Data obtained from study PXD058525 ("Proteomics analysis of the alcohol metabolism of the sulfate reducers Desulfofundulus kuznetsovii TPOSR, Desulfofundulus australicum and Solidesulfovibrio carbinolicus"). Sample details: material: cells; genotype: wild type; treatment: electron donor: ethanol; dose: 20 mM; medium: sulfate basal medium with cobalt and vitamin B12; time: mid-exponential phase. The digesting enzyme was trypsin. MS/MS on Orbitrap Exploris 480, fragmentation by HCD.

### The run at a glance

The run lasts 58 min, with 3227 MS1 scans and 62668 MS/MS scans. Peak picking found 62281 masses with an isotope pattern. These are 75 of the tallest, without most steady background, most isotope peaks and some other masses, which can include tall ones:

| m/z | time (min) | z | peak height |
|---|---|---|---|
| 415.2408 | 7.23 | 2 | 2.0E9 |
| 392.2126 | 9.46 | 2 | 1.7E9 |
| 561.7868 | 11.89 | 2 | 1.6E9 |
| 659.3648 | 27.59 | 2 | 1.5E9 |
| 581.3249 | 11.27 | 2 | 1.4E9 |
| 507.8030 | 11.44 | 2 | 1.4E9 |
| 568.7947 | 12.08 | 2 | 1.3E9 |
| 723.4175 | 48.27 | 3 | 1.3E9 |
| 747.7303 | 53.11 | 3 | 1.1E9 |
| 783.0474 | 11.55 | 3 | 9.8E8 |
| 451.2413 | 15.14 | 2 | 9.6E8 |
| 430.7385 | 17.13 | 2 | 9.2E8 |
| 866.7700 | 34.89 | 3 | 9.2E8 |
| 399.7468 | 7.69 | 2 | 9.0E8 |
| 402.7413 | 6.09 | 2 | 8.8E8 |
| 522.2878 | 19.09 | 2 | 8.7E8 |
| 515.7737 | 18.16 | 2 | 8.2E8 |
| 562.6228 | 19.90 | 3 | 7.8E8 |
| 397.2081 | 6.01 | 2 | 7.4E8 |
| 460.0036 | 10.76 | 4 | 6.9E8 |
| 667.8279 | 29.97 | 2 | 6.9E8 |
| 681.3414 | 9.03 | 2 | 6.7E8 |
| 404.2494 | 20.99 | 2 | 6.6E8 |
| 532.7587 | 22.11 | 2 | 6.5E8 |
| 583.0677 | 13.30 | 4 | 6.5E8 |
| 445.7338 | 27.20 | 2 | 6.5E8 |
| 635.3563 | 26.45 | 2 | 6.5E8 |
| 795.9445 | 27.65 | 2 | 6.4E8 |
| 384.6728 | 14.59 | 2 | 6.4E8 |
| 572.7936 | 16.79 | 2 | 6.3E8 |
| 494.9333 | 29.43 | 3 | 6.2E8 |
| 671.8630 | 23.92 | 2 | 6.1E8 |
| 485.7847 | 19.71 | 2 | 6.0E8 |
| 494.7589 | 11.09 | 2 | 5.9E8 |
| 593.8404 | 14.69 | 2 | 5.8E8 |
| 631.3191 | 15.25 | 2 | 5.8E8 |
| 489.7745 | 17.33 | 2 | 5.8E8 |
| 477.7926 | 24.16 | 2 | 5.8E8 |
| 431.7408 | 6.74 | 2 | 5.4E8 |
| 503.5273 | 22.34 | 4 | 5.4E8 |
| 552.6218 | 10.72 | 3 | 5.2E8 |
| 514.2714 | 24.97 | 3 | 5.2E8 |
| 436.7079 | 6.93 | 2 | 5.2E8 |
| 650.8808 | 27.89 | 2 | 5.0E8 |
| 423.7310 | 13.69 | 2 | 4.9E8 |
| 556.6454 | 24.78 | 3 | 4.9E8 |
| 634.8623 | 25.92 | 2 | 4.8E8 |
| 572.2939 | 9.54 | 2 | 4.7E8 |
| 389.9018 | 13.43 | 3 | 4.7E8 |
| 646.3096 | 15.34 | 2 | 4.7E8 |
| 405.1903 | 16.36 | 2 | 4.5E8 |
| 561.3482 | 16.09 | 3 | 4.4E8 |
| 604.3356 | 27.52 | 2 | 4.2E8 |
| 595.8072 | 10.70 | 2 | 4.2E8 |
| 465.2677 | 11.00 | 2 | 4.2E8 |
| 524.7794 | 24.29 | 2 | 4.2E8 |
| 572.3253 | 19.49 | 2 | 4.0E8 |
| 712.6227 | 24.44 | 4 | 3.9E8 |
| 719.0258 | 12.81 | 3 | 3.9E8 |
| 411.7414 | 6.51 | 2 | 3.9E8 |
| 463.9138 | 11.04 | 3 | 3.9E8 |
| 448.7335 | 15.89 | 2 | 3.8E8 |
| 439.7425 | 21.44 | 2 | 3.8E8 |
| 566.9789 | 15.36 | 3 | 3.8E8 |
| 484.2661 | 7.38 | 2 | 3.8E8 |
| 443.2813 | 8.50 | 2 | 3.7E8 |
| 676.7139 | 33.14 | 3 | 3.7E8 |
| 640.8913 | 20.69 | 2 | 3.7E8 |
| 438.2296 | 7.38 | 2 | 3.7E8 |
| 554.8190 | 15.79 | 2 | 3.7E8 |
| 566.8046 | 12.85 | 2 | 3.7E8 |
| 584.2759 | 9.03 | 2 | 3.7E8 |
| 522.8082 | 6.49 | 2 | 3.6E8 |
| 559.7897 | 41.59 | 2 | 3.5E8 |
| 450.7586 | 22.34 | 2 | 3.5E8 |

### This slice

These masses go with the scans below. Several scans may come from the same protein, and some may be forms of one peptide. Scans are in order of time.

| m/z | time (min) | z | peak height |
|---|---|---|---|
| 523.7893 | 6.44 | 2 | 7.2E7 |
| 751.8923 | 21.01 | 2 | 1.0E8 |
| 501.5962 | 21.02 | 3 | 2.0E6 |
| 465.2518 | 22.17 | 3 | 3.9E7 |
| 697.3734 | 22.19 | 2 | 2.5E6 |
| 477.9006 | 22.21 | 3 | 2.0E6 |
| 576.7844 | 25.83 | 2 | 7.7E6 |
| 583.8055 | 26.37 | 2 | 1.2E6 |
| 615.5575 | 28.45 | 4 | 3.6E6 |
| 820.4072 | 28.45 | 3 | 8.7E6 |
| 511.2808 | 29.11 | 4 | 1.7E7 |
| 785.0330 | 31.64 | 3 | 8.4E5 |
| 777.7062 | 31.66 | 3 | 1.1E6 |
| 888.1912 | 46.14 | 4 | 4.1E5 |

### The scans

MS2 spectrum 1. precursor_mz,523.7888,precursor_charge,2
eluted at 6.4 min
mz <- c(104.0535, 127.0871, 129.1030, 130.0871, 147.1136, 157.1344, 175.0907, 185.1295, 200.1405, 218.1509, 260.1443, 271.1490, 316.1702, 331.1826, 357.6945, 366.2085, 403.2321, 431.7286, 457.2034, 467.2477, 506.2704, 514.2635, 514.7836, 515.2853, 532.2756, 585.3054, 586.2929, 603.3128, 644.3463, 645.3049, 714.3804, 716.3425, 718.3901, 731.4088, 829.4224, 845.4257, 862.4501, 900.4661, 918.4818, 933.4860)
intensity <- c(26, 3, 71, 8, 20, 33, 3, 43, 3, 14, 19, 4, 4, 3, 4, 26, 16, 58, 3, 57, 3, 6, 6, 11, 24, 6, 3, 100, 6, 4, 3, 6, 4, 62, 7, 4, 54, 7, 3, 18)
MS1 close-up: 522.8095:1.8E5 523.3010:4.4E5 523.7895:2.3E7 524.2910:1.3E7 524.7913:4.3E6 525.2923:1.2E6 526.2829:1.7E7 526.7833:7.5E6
Peak identities: 147.1136 [y1 +K], 218.1509 [y2 +A], 403.2321 [y4 +GQ], 532.2756 [y5 +E], 603.3128 [y6 +A], 731.4088 [y7 +K], 366.2085 [y7^2+], 862.4501 [y8 +M], 431.7286 [y8^2+], 933.4860 [y9 +A], 467.2477 [y9^2+], 185.1295 [b2 +LA], 316.1702 [b3 +M], 644.3463 [b6 +KAE], 829.4224 [b8 +GQ], 900.4661 [b9 +A], 129.1030 [y1-H2O], 130.0871 [y1-NH3], 200.1405 [y2-H2O], 514.2635 [y5-H2O], 585.3054 [y6-H2O], 714.3804 [y7-NH3], 357.6945 [y7-NH3^2+], 845.4257 [y8-NH3], 157.1344 [a2], 514.7836 [precursor-H2O^2+], 260.1443 [internal MK], 331.1826 [internal AMK], 104.0535 [imm. M]
Peptide: LAMKAEGQAK
Conf.: firm, 99%
Competing matches: nothing close
Protein: ATP synthase subunit b (atpF, A0A4P6HQP9, Solidesulfovibrio carbinolicus)

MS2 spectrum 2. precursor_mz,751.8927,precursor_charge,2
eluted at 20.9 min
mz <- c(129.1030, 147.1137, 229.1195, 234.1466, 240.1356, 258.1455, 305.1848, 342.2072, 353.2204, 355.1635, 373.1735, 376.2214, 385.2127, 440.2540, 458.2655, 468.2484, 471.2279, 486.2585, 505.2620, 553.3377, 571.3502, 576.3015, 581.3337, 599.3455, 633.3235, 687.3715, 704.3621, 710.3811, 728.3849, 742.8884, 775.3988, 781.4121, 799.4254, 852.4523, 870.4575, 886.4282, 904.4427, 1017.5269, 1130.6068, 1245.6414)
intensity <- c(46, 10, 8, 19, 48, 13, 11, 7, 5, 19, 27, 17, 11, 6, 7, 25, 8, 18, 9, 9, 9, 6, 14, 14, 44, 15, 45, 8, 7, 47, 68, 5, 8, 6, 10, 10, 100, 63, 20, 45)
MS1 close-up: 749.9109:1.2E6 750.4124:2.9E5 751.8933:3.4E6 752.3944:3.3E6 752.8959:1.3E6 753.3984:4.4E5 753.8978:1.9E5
Peak identities: 147.1137 [y1 +K], 234.1466 [y2 +S], 305.1848 [y3 +A], 376.2214 [y4 +A], 505.2620 [y5 +E], 576.3015 [y6 +A], 633.3235 [y7 +G], 704.3621 [y8 +A], 775.3988 [y9 +A], 904.4427 [y10 +E], 1017.5269 [y11 +L], 1130.6068 [y12 +L], 1245.6414 [y13 +D], 687.3715 [y14^2+ +K], 258.1455 [b2 +EK], 373.1735 [b3 +D], 486.2585 [b4 +L], 599.3455 [b5 +L], 728.3849 [b6 +E], 799.4254 [b7 +A], 870.4575 [b8 +A], 129.1030 [y1-H2O], 886.4282 [y10-H2O], 240.1356 [b2-H2O], 355.1635 [b3-H2O], 468.2484 [b4-H2O], 581.3337 [b5-H2O], 710.3811 [b6-H2O], 781.4121 [b7-H2O], 852.4523 [b8-H2O], 458.2655 [a4], 571.3502 [a5], 742.8884 [precursor-H2O^2+], 229.1195 [internal DL], 342.2072 [internal DLL], 385.2127 [internal LEAA]
Peptide: EKDLLEAAGAEAASK
Conf.: firm, 99%
Competing matches: nothing close
Protein: ATP synthase subunit b (atpF, A0A4P6HQP9, Solidesulfovibrio carbinolicus)

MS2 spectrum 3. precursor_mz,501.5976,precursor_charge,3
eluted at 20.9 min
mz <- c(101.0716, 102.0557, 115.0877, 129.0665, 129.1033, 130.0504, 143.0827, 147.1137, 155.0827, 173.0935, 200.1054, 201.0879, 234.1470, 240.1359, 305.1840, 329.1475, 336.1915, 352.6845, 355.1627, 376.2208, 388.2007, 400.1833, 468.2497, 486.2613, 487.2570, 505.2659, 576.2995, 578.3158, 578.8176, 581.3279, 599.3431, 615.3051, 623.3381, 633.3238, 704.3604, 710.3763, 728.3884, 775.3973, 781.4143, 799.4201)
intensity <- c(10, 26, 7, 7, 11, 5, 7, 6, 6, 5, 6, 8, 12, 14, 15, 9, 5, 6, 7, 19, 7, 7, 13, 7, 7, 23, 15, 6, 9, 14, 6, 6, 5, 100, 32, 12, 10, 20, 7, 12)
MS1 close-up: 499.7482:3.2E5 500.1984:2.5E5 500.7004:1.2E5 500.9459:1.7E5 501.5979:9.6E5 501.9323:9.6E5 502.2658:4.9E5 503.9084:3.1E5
Same neutral mass as scan 2, at another charge and at about the same time. The peaks in common include scan 2's y2, y3, y4, y5, y6, y7, y8 and y9.
Peak identities: 147.1137 [y1 +K], 234.1470 [y2 +S], 305.1840 [y3 +A], 376.2208 [y4 +A], 505.2659 [y5 +E], 576.2995 [y6 +A], 633.3238 [y7 +G], 704.3604 [y8 +A], 352.6845 [y8^2+], 775.3973 [y9 +A], 388.2007 [y9^2+], 486.2613 [b4], 599.3431 [b5 +L], 728.3884 [b6 +E], 799.4201 [b7 +A], 129.1033 [y1-H2O], 487.2570 [y5-H2O], 615.3051 [y7-H2O], 240.1359 [b2-H2O], 355.1627 [b3-H2O], 468.2497 [b4-H2O], 581.3279 [b5-H2O], 710.3763 [b6-H2O], 781.4143 [b7-H2O], 102.0557 [a1], 101.0716 [internal AG-CO], 115.0877 [internal AA-CO], 129.0665 [internal AG], 143.0827 [internal AA], 173.0935 [internal EA-CO], 200.1054 [internal AAG], 201.0879 [internal EA], 329.1475 [internal EAAG]
Peptide: EKDLLEAAGAEAASK
Conf.: firm, 99%
Competing matches: nothing close
Protein: ATP synthase subunit b (atpF, A0A4P6HQP9, Solidesulfovibrio carbinolicus)

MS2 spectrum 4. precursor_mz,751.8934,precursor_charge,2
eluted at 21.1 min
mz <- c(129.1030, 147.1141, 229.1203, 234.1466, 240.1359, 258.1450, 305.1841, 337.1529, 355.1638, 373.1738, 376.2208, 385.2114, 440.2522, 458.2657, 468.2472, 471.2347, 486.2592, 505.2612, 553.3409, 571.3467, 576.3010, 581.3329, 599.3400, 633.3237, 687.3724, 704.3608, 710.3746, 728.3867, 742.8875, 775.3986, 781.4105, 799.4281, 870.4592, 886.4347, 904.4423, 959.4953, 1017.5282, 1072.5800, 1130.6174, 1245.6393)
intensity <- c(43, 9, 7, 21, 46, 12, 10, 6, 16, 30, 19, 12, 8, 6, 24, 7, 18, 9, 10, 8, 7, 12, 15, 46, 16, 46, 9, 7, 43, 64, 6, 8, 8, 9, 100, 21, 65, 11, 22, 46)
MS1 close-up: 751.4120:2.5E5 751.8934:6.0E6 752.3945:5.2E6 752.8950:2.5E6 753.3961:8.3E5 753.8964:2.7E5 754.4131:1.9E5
The same neutral mass as scan 3, in a different charge state and at about the same time. Shared peaks include that scan's y2, y3, y4, y5, y6, y7, y8 and y9.
Peak identities: 147.1141 [y1 +K], 234.1466 [y2 +S], 305.1841 [y3 +A], 376.2208 [y4 +A], 505.2612 [y5 +E], 576.3010 [y6 +A], 633.3237 [y7 +G], 704.3608 [y8 +A], 775.3986 [y9 +A], 904.4423 [y10 +E], 1017.5282 [y11 +L], 1130.6174 [y12 +L], 1245.6393 [y13 +D], 687.3724 [y14^2+ +K], 258.1450 [b2 +EK], 373.1738 [b3 +D], 486.2592 [b4 +L], 599.3400 [b5 +L], 728.3867 [b6 +E], 799.4281 [b7 +A], 870.4592 [b8 +A], 129.1030 [y1-H2O], 886.4347 [y10-H2O], 240.1359 [b2-H2O], 355.1638 [b3-H2O], 468.2472 [b4-H2O], 581.3329 [b5-H2O], 710.3746 [b6-H2O], 781.4105 [b7-H2O], 458.2657 [a4], 571.3467 [a5], 742.8875 [precursor-H2O^2+], 229.1203 [internal DL], 385.2114 [internal LEAA]
Peptide: EKDLLEAAGAEAASK
Conf.: firm, 99%
Competing matches: nothing close
Protein: ATP synthase subunit b (atpF, A0A4P6HQP9, Solidesulfovibrio carbinolicus)

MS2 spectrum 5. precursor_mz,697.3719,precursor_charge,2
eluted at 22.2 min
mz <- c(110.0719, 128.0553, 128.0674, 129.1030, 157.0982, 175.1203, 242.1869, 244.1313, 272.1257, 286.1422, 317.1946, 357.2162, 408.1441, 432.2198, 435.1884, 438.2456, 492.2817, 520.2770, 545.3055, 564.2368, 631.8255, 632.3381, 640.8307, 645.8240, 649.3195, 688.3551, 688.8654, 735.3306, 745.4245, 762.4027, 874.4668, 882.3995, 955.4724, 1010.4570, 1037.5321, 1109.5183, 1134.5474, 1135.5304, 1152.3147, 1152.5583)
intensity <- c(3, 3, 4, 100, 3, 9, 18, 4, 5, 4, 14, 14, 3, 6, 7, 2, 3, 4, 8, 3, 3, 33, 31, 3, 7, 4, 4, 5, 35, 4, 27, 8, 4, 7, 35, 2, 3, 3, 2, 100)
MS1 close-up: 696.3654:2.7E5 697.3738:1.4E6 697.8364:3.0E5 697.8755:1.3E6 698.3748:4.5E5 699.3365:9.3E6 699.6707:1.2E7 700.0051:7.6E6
Peak identities: 175.1203 [y1 +R], 317.1946 [y3 +AA], 432.2198 [y4 +D], 545.3055 [y5 +L], 632.3381 [y6 +S], 745.4245 [y7 +L], 874.4668 [y8 +E], 1037.5321 [y9 +Y], 1152.5583 [y10 +D], 640.8307 [y11^2+ +K], 242.1869 [b2 +LK], 357.2162 [b3 +D], 520.2770 [b4 +Y], 649.3195 [b5 +E], 762.4027 [b6 +L], 1134.5474 [y10-H2O], 1135.5304 [y10-NH3], 631.8255 [y11-H2O^2+], 492.2817 [a4], 688.8654 [precursor-NH3^2+], 244.1313 [internal KD], 408.1441 [internal DYE]
Peptide: LKDYELSLDAAR
Conf.: firm, 99%
Competing matches: nothing close
Protein: ATP synthase subunit b (atpF, A0A4P6HQP9, Solidesulfovibrio carbinolicus)
Likely co-fragmented peptide: GVEVQFSAEDASR (2+), giving 157.0982 [b2], 286.1422 [b3], 735.3306 [y7], 882.3995 [y8], 1010.4570 [y9]

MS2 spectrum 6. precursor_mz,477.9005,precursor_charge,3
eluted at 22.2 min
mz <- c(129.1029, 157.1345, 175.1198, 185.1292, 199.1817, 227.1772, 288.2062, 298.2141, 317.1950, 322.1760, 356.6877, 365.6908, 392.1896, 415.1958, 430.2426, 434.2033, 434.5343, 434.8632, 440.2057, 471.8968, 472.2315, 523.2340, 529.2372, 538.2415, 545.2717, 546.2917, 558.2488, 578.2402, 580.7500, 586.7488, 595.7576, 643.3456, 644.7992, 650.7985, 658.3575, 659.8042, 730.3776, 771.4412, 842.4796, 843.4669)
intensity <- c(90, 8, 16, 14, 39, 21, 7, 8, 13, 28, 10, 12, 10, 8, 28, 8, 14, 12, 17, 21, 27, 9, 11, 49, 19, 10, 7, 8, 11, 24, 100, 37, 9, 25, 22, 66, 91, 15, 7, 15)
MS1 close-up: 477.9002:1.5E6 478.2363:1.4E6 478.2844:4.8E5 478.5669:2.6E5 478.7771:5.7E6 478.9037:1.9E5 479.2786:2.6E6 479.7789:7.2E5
Against scan 5, this peptide measures about 37.95 Da heavier. Recurring here: that scan's y1 and y3. Moved by the same mass, divided by the ion's charge: scan 5's y11^2+ to 659.8042.
Peak identities: 175.1198 [y1 +R], 317.1950 [y3 +AA], 392.1896 [y7^2+], 538.2415 [y9^2+ +YE], 595.7576 [y10^2+ +D], 659.8042 [y11^2+ +K], 440.2057 [y11^3+], 558.2488 [b9^2+], 529.2372 [y9-H2O^2+], 586.7488 [y10-H2O^2+], 650.7985 [y11-H2O^2+], 471.8968 [precursor-H2O^3+], 472.2315 [precursor-H2O^3+ isotope]
Peptide: LKDYELSLDAAR + a calcium ion in place of two protons (+37.947 Da) (site open)
Conf.: good, 90%
Competing matches: nothing close
Protein: ATP synthase subunit b (atpF, A0A4P6HQP9, Solidesulfovibrio carbinolicus)

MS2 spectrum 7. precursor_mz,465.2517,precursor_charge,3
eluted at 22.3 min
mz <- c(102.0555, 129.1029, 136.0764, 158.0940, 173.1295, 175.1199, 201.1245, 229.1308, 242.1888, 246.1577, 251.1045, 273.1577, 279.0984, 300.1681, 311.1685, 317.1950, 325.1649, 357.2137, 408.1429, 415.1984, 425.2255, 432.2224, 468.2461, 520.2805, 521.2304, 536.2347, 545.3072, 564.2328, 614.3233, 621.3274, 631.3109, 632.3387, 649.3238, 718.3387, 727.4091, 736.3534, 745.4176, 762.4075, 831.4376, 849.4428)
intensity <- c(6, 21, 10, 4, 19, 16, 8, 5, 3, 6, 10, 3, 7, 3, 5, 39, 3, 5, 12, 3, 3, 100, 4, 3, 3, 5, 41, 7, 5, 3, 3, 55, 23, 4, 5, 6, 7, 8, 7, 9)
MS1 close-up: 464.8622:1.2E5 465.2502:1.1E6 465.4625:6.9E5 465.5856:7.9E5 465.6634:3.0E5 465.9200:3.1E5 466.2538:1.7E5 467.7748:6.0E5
Same neutral mass as scan 5, in a different charge state and at about the same time. The peaks in common include that scan's b5, b6, y1, y3, y4, y5, y6 and y7.
Peak identities: 175.1199 [y1 +R], 246.1577 [y2 +A], 317.1950 [y3 +A], 432.2224 [y4 +D], 545.3072 [y5 +L], 273.1577 [y5^2+], 632.3387 [y6 +S], 745.4176 [y7 +L], 242.1888 [b2 +LK], 357.2137 [b3 +D], 520.2805 [b4 +Y], 649.3238 [b5 +E], 325.1649 [b5^2+], 762.4075 [b6 +L], 849.4428 [b7 +S], 425.2255 [b7^2+], 158.0940 [y1-NH3], 229.1308 [y2-NH3], 300.1681 [y3-NH3], 415.1984 [y4-NH3], 614.3233 [y6-H2O], 727.4091 [y7-H2O], 631.3109 [b5-H2O], 831.4376 [b7-H2O], 621.3274 [a5], 173.1295 [internal LS-CO], 201.1245 [internal LS], 251.1045 [internal DY-CO], 279.0984 [internal DY], 408.1429 [internal DYE], 521.2304 [internal DYEL], 536.2347 [internal KDYE], 102.0555 [imm. E], 136.0764 [imm. Y]
Peptide: LKDYELSLDAAR
Conf.: good, 95%
Competing matches: nothing close
Protein: ATP synthase subunit b (atpF, A0A4P6HQP9, Solidesulfovibrio carbinolicus)

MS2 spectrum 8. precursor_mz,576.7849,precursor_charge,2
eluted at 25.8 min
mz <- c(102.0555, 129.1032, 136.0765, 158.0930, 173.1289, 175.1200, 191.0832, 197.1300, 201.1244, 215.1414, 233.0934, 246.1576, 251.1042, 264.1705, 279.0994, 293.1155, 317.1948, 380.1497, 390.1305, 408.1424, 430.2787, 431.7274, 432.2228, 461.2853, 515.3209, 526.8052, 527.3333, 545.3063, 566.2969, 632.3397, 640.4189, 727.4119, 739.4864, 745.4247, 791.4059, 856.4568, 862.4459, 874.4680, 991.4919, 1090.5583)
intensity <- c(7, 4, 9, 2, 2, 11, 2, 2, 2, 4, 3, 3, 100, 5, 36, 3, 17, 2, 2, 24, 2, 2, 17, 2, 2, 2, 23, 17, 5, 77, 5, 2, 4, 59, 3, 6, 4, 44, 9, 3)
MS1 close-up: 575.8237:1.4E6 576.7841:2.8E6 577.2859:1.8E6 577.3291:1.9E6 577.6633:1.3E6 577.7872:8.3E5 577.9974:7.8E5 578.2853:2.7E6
Compared with scan 5, the neutral mass is about 241.17 Da lighter. Shared peaks include that scan's y1, y3, y4, y5, y6, y7 and y8. Moved by the same mass: that scan's b4 to 279.0994 (b2 here), b5 to 408.1424 (b3 here).
Peak identities: 175.1200 [y1 +R], 246.1576 [y2 +A], 317.1948 [y3 +A], 432.2228 [y4 +D], 545.3063 [y5 +L], 632.3397 [y6 +S], 745.4247 [y7 +L], 874.4680 [y8 +E], 279.0994 [b2 +DY], 408.1424 [b3 +E], 158.0930 [y1-NH3], 727.4119 [y7-H2O], 856.4568 [y8-H2O], 390.1305 [b3-H2O], 251.1042 [a2], 380.1497 [a3], 173.1289 [internal LS-CO], 201.1244 [internal LS], 293.1155 [internal YE], 102.0555 [imm. E], 136.0765 [imm. Y]
Peptide: DYELSLDAAR
Conf.: firm, 99%
Competing matches: nothing close
Protein: ATP synthase subunit b (atpF, A0A4P6HQP9, Solidesulfovibrio carbinolicus)
Likely co-fragmented peptide: VLDHTPGAAEVLPAIAR (3+), giving 430.2787 [y4], 527.3333 [y5], 566.2969 [b5], 640.4189 [y6], 739.4864 [y7], 791.4059 [b8], 862.4459 [b9], 991.4919 [b10], 1090.5583 [b11]

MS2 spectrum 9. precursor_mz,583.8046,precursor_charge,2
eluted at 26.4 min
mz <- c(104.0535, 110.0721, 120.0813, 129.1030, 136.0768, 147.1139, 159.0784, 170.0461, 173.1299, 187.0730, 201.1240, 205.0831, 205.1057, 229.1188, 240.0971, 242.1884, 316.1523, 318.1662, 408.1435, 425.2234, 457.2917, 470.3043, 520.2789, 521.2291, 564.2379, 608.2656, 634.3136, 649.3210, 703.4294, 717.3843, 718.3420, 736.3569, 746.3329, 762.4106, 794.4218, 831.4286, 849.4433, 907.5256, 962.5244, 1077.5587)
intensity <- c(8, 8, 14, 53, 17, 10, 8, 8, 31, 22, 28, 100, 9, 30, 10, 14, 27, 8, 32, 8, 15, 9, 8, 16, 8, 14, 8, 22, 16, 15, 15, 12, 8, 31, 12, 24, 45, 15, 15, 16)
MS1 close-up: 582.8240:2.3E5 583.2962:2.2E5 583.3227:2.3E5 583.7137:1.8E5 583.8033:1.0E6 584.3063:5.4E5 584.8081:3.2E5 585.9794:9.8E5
Compared with scan 5, the neutral mass is about 227.13 Da lighter. The peaks in common include that scan's b2, b4, b5 and b6. Moved by the same mass: that scan's y4 to 205.0831 (y2 here), y5 to 318.1662 (y3 here).
Peak identities: 205.0831 [y2 +DA], 318.1662 [y3 +L], 242.1884 [b2 +LK], 520.2789 [b4 +DY], 649.3210 [b5 +E], 762.4106 [b6 +L], 849.4433 [b7 +S], 425.2234 [b7^2+], 962.5244 [b8 +L], 1077.5587 [b9 +D], 187.0730 [y2-H2O], 831.4286 [b7-H2O], 173.1299 [internal LS-CO], 201.1240 [internal LS], 229.1188 [internal LD], 316.1523 [internal SLD], 408.1435 [internal DYE], 521.2291 [internal DYEL], 136.0768 [imm. Y]
Peptide: LKDYELSLDA
Conf.: firm, 99%
Competing matches: nothing close
Protein: ATP synthase subunit b (atpF, A0A4P6HQP9, Solidesulfovibrio carbinolicus)

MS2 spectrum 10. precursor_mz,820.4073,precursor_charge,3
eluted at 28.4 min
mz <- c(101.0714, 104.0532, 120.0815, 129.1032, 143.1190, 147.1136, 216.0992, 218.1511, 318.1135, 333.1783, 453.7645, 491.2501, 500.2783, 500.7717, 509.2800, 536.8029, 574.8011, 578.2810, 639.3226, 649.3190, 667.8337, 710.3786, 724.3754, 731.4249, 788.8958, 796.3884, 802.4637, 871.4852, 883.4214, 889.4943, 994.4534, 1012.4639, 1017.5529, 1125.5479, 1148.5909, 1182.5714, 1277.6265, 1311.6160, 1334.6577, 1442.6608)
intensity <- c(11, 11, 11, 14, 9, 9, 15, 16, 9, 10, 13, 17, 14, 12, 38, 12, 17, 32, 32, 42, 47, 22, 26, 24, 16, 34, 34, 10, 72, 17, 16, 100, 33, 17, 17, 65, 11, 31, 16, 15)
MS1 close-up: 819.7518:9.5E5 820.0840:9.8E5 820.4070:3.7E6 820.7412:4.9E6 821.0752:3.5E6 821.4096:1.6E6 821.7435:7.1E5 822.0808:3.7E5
Peak identities: 147.1136 [y1 +K], 218.1511 [y2 +A], 333.1783 [y3 +D], 491.2501 [y5 +SA], 578.2810 [y6 +S], 649.3190 [y7 +A], 796.3884 [y8 +F], 883.4214 [y9 +S], 1012.4639 [y10 +E], 1125.5479 [y11 +I], 1182.5714 [y12 +G], 1311.6160 [y13 +E], 1442.6608 [y14 +M], 731.4249 [b6], 802.4637 [b7 +A], 889.4943 [b8 +S], 1017.5529 [b9 +Q], 509.2800 [b9^2+], 1148.5909 [b10 +M], 574.8011 [b10^2+], 1277.6265 [b11 +E], 639.3226 [b11^2+], 1334.6577 [b12 +G], 667.8337 [b12^2+], 724.3754 [b13^2+ +I], 788.8958 [b14^2+ +E], 129.1032 [y1-H2O], 994.4534 [y10-H2O], 871.4852 [b8-H2O], 500.2783 [b9-H2O^2+], 500.7717 [b9-NH3^2+], 216.0992 [internal SQ], 318.1135 [internal MEG], 101.0714 [imm. Q], 104.0532 [imm. M], 120.0815 [imm. F]
Peptide: KRAEFVASQMEGIESFASSADAK
Conf.: firm, 99%
Competing matches: nothing close
Protein: ATP synthase subunit b (atpF, A0A4P6HQP9, Solidesulfovibrio carbinolicus)

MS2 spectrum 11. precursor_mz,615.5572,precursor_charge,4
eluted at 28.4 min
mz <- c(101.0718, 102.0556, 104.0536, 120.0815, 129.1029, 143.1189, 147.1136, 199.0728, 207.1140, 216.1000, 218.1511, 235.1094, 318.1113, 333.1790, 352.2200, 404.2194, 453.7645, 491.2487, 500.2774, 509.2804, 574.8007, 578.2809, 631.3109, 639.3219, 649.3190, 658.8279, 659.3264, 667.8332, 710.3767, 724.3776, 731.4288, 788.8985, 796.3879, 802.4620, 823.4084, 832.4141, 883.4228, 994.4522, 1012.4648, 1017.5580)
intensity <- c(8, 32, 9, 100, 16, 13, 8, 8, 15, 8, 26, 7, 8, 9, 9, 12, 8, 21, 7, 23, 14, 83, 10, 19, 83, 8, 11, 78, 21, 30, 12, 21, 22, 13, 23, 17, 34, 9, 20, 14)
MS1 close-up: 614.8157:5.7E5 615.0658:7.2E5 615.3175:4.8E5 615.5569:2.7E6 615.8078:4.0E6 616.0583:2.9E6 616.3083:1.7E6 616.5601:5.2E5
The same neutral mass as scan 10, at another charge and at about the same time. Shared peaks include scan 10's y2, y3, y5, y6, y7, y8, y9 and y10.
Peak identities: 147.1136 [y1 +K], 218.1511 [y2 +A], 333.1790 [y3 +D], 404.2194 [y4 +A], 491.2487 [y5 +S], 578.2809 [y6 +S], 649.3190 [y7 +A], 796.3879 [y8 +F], 883.4228 [y9 +S], 1012.4648 [y10 +E], 731.4288 [b6], 802.4620 [b7 +A], 1017.5580 [b9 +SQ], 509.2804 [b9^2+], 574.8007 [b10^2+ +M], 639.3219 [b11^2+ +E], 667.8332 [b12^2+ +G], 724.3776 [b13^2+ +I], 788.8985 [b14^2+ +E], 832.4141 [b15^2+ +S], 129.1029 [y1-H2O], 631.3109 [y7-H2O], 994.4522 [y10-H2O], 500.2774 [b9-H2O^2+], 658.8279 [b12-H2O^2+], 659.3264 [b12-NH3^2+], 823.4084 [b15-H2O^2+], 207.1140 [internal SF-CO], 216.1000 [internal SQ], 235.1094 [internal SF], 318.1113 [internal MEG], 101.0718 [imm. Q], 102.0556 [imm. E], 104.0536 [imm. M], 120.0815 [imm. F]
Peptide: KRAEFVASQMEGIESFASSADAK
Conf.: firm, 99%
Competing matches: nothing close
Protein: ATP synthase subunit b (atpF, A0A4P6HQP9, Solidesulfovibrio carbinolicus)

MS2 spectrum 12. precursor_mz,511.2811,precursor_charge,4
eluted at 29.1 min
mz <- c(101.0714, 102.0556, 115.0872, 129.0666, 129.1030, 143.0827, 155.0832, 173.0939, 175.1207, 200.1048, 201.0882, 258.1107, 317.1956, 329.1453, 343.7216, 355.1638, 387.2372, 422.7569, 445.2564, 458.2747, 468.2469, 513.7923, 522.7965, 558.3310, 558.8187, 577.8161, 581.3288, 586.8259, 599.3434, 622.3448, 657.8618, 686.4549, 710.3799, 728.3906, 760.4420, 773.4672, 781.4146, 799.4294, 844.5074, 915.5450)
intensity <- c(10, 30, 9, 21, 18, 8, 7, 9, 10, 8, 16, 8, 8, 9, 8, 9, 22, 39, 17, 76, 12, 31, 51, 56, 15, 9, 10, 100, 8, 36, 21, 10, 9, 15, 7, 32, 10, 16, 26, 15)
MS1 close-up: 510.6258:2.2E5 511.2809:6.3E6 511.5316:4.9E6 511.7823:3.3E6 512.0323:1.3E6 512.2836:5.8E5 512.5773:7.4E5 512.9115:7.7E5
Against scan 4, this peptide measures about 539.32 Da heavier. Shared peaks include scan 4's b5, b6 and b7. Shifted by that mass: that scan's y2 to 773.4672 (y7 here), y3 to 844.5074 (y8 here), y4 to 915.5450 (y9 here).
Peak identities: 175.1207 [y1 +R], 317.1956 [y3 +AA], 445.2564 [y4 +Q], 343.7216 [y6^2+ +KL], 773.4672 [y7 +S], 387.2372 [y7^2+], 844.5074 [y8 +A], 422.7569 [y8^2+], 915.5450 [y9 +A], 458.2747 [y9^2+], 522.7965 [y10^2+ +E], 586.8259 [y12^2+ +GA], 622.3448 [y13^2+ +A], 657.8618 [y14^2+ +A], 599.3434 [b5], 728.3906 [b6 +E], 799.4294 [b7 +A], 513.7923 [y10-H2O^2+], 577.8161 [y12-H2O^2+], 355.1638 [b3-H2O], 468.2469 [b4-H2O], 581.3288 [b5-H2O], 710.3799 [b6-H2O], 781.4146 [b7-H2O], 102.0556 [a1], 115.0872 [internal AA-CO], 129.0666 [internal AG], 143.0827 [internal AA], 173.0939 [internal EA-CO], 200.1048 [internal QA], 201.0882 [internal EA], 258.1107 [internal GAE], 329.1453 [internal EAAG], 101.0714 [imm. Q]
Peptide: EKDLLEAAGAEAASKLQAAR
Conf.: firm, 99%
Competing matches: nothing close
Protein: ATP synthase subunit b (atpF, A0A4P6HQP9, Solidesulfovibrio carbinolicus)

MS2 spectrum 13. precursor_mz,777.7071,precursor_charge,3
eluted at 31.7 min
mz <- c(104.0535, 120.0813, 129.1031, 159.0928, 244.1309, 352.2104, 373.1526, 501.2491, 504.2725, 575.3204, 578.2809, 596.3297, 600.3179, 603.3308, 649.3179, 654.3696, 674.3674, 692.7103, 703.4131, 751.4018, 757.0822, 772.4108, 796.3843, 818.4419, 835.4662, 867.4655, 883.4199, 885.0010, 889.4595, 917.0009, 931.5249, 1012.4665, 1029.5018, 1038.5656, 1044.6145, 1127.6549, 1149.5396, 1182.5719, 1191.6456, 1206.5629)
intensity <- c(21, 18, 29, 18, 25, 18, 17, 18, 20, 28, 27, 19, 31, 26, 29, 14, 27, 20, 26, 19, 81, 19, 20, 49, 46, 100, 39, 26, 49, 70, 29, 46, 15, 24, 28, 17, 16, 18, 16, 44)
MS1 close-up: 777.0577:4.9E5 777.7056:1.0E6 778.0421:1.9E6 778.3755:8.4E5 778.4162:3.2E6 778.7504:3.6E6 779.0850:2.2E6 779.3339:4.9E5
Relative to scan 11, the neutral mass is about 128.10 Da lighter. Shared peaks include scan 11's y6, y7, y8, y9 and y10. Moved by the same mass: that scan's b6 to 603.3308 (b5 here), b7 to 674.3674 (b6 here), b9 to 889.4595 (b8 here).
Peak identities: 578.2809 [y6], 649.3179 [y7 +A], 796.3843 [y8 +F], 883.4199 [y9 +S], 1012.4665 [y10 +E], 1182.5719 [y12 +GI], 603.3308 [b5], 674.3674 [b6 +A], 889.4595 [b8 +SQ], 1149.5396 [b10 +ME], 1206.5629 [b11 +G], 129.1031 [y1-H2O], 104.0535 [imm. M], 120.0813 [imm. F]
Peptide: RAEFVASQMEGIESFASSADAK
Conf.: good, 90%
Competing matches: nothing close
Protein: ATP synthase subunit b (atpF, A0A4P6HQP9, Solidesulfovibrio carbinolicus)
Likely co-fragmented peptide: WADKVGGDISIM(ox)LLDKASLER (3+), giving 373.1526 [b3], 501.2491 [b4], 575.3204 [y5], 600.3179 [b5], 703.4131 [y6], 818.4419 [y7], 931.5249 [y8], 1029.5018 [b10], 1044.6145 [y9], 1191.6456 [y10]

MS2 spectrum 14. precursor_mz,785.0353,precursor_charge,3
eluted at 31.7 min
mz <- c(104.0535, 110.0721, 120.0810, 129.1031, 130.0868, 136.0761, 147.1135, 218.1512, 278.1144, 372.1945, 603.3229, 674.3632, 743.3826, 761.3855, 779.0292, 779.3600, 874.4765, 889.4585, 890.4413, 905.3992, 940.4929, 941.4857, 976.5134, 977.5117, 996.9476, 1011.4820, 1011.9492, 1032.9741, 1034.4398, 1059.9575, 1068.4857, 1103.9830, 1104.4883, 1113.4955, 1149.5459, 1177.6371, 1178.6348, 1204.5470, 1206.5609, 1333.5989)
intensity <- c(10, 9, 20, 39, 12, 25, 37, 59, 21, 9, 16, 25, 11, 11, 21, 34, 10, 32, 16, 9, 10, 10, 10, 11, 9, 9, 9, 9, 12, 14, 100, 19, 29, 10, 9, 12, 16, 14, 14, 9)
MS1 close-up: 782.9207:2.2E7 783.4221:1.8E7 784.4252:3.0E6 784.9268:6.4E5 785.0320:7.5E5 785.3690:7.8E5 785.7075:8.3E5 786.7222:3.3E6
Against scan 13, the neutral mass is about 21.98 Da heavier. The peaks in common include scan 13's b5, b6, b8, b10 and b11. Moved by the same mass: scan 13's y10 to 1034.4398, y12 to 1204.5470.
Peak identities: 147.1135 [y1 +K], 218.1512 [y2 +A], 1034.4398 [y10], 1204.5470 [y12 +GI], 1333.5989 [y13 +E], 603.3229 [b5], 674.3632 [b6 +A], 761.3855 [b7 +S], 889.4585 [b8 +Q], 1149.5459 [b10 +ME], 1206.5609 [b11 +G], 779.3600 [b14^2+ +IE(na)S], 1068.4857 [b20^2+], 1103.9830 [b21^2+ +A], 129.1031 [y1-H2O], 130.0868 [y1-NH3], 743.3826 [b7-H2O], 372.1945 [b7-H2O^2+], 1059.9575 [b20-NH3^2+], 779.0292 [precursor-H2O^3+], 104.0535 [imm. M], 120.0810 [imm. F], 1104.4883 [b21^2+ isotope]
Peptide: RAEFVASQMEGIESFASSADAK with a sodium ion in place of a proton (+21.982 Da); the site is not settled
Conf.: good, 90%
Competing matches: nothing close
Protein: ATP synthase subunit b (atpF, A0A4P6HQP9, Solidesulfovibrio carbinolicus)

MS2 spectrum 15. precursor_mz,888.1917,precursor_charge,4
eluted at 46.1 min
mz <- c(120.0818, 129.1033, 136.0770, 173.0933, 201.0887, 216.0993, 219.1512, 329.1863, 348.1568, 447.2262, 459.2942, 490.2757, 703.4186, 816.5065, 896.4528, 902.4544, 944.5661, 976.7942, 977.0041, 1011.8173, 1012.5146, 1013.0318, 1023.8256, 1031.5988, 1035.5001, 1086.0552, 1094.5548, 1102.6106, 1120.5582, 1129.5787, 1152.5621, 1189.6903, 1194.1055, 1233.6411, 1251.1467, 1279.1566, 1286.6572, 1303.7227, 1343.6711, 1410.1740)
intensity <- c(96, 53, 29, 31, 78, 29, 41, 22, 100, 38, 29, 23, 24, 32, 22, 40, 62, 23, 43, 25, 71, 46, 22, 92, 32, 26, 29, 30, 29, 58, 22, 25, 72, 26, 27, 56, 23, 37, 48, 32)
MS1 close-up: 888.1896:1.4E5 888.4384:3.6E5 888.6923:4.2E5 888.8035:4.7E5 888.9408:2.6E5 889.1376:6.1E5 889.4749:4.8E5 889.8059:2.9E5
Peak identities: 1152.5621 [y10], 977.0041 [y18^2+], 1012.5146 [y19^2+ +A], 1086.0552 [y20^2+ +F], 1129.5787 [y21^2+ +S], 1194.1055 [y22^2+ +E], 1279.1566 [y24^2+ +GI], 1343.6711 [y25^2+ +E], 201.0887 [b2 +AE], 348.1568 [b3 +F], 447.2262 [b4 +V], 1120.5582 [y21-H2O^2+], 173.0933 [a2], 216.0993 [internal SQ], 120.0818 [imm. F], 136.0770 [imm. Y]
Peptide: AEFVASQMEGIESFASSADAKLKDYELSLDAAR
Conf.: good, 90%
Competing matches: nothing close
Protein: ATP synthase subunit b (atpF, A0A4P6HQP9, Solidesulfovibrio carbinolicus)
Likely co-fragmented peptide: DAKPDVLYMSLQNSASGALMLIQAK (3+), giving 459.2942 [y4], 703.4186 [y6], 816.5065 [y7], 944.5661 [y9], 1031.5988 [y10]

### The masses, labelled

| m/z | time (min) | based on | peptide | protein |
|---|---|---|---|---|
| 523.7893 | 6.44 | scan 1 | LAMKAEGQAK | atpF |
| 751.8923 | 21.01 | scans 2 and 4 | EKDLLEAAGAEAASK | atpF |
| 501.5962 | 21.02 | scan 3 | EKDLLEAAGAEAASK | atpF |
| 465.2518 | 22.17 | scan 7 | LKDYELSLDAAR | atpF |
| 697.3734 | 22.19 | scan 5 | LKDYELSLDAAR | atpF |
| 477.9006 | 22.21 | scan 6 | LKDYELSLDAAR + a calcium ion in place of two protons (+37.947 Da) (site open) | atpF |
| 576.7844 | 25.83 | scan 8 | DYELSLDAAR | atpF |
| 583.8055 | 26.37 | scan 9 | LKDYELSLDA | atpF |
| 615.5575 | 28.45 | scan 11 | KRAEFVASQMEGIESFASSADAK | atpF |
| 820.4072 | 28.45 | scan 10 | KRAEFVASQMEGIESFASSADAK | atpF |
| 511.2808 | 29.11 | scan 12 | EKDLLEAAGAEAASKLQAAR | atpF |
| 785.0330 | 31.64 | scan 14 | RAEFVASQMEGIESFASSADAK with a sodium ion in place of a proton (+21.982 Da); the site is not settled | atpF |
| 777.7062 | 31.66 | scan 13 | RAEFVASQMEGIESFASSADAK | atpF |
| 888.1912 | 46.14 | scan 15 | AEFVASQMEGIESFASSADAKLKDYELSLDAAR | atpF |

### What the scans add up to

- Scans 1, 2, 3, 4, 5, 6, 7, 8, 9, 10, 11, 12, 13, 14 and 15: 9 peptides of ATP synthase subunit b (atpF, A0A4P6HQP9, Solidesulfovibrio carbinolicus). These scans cover residues 36-70 and 78-107 of its 139 residues.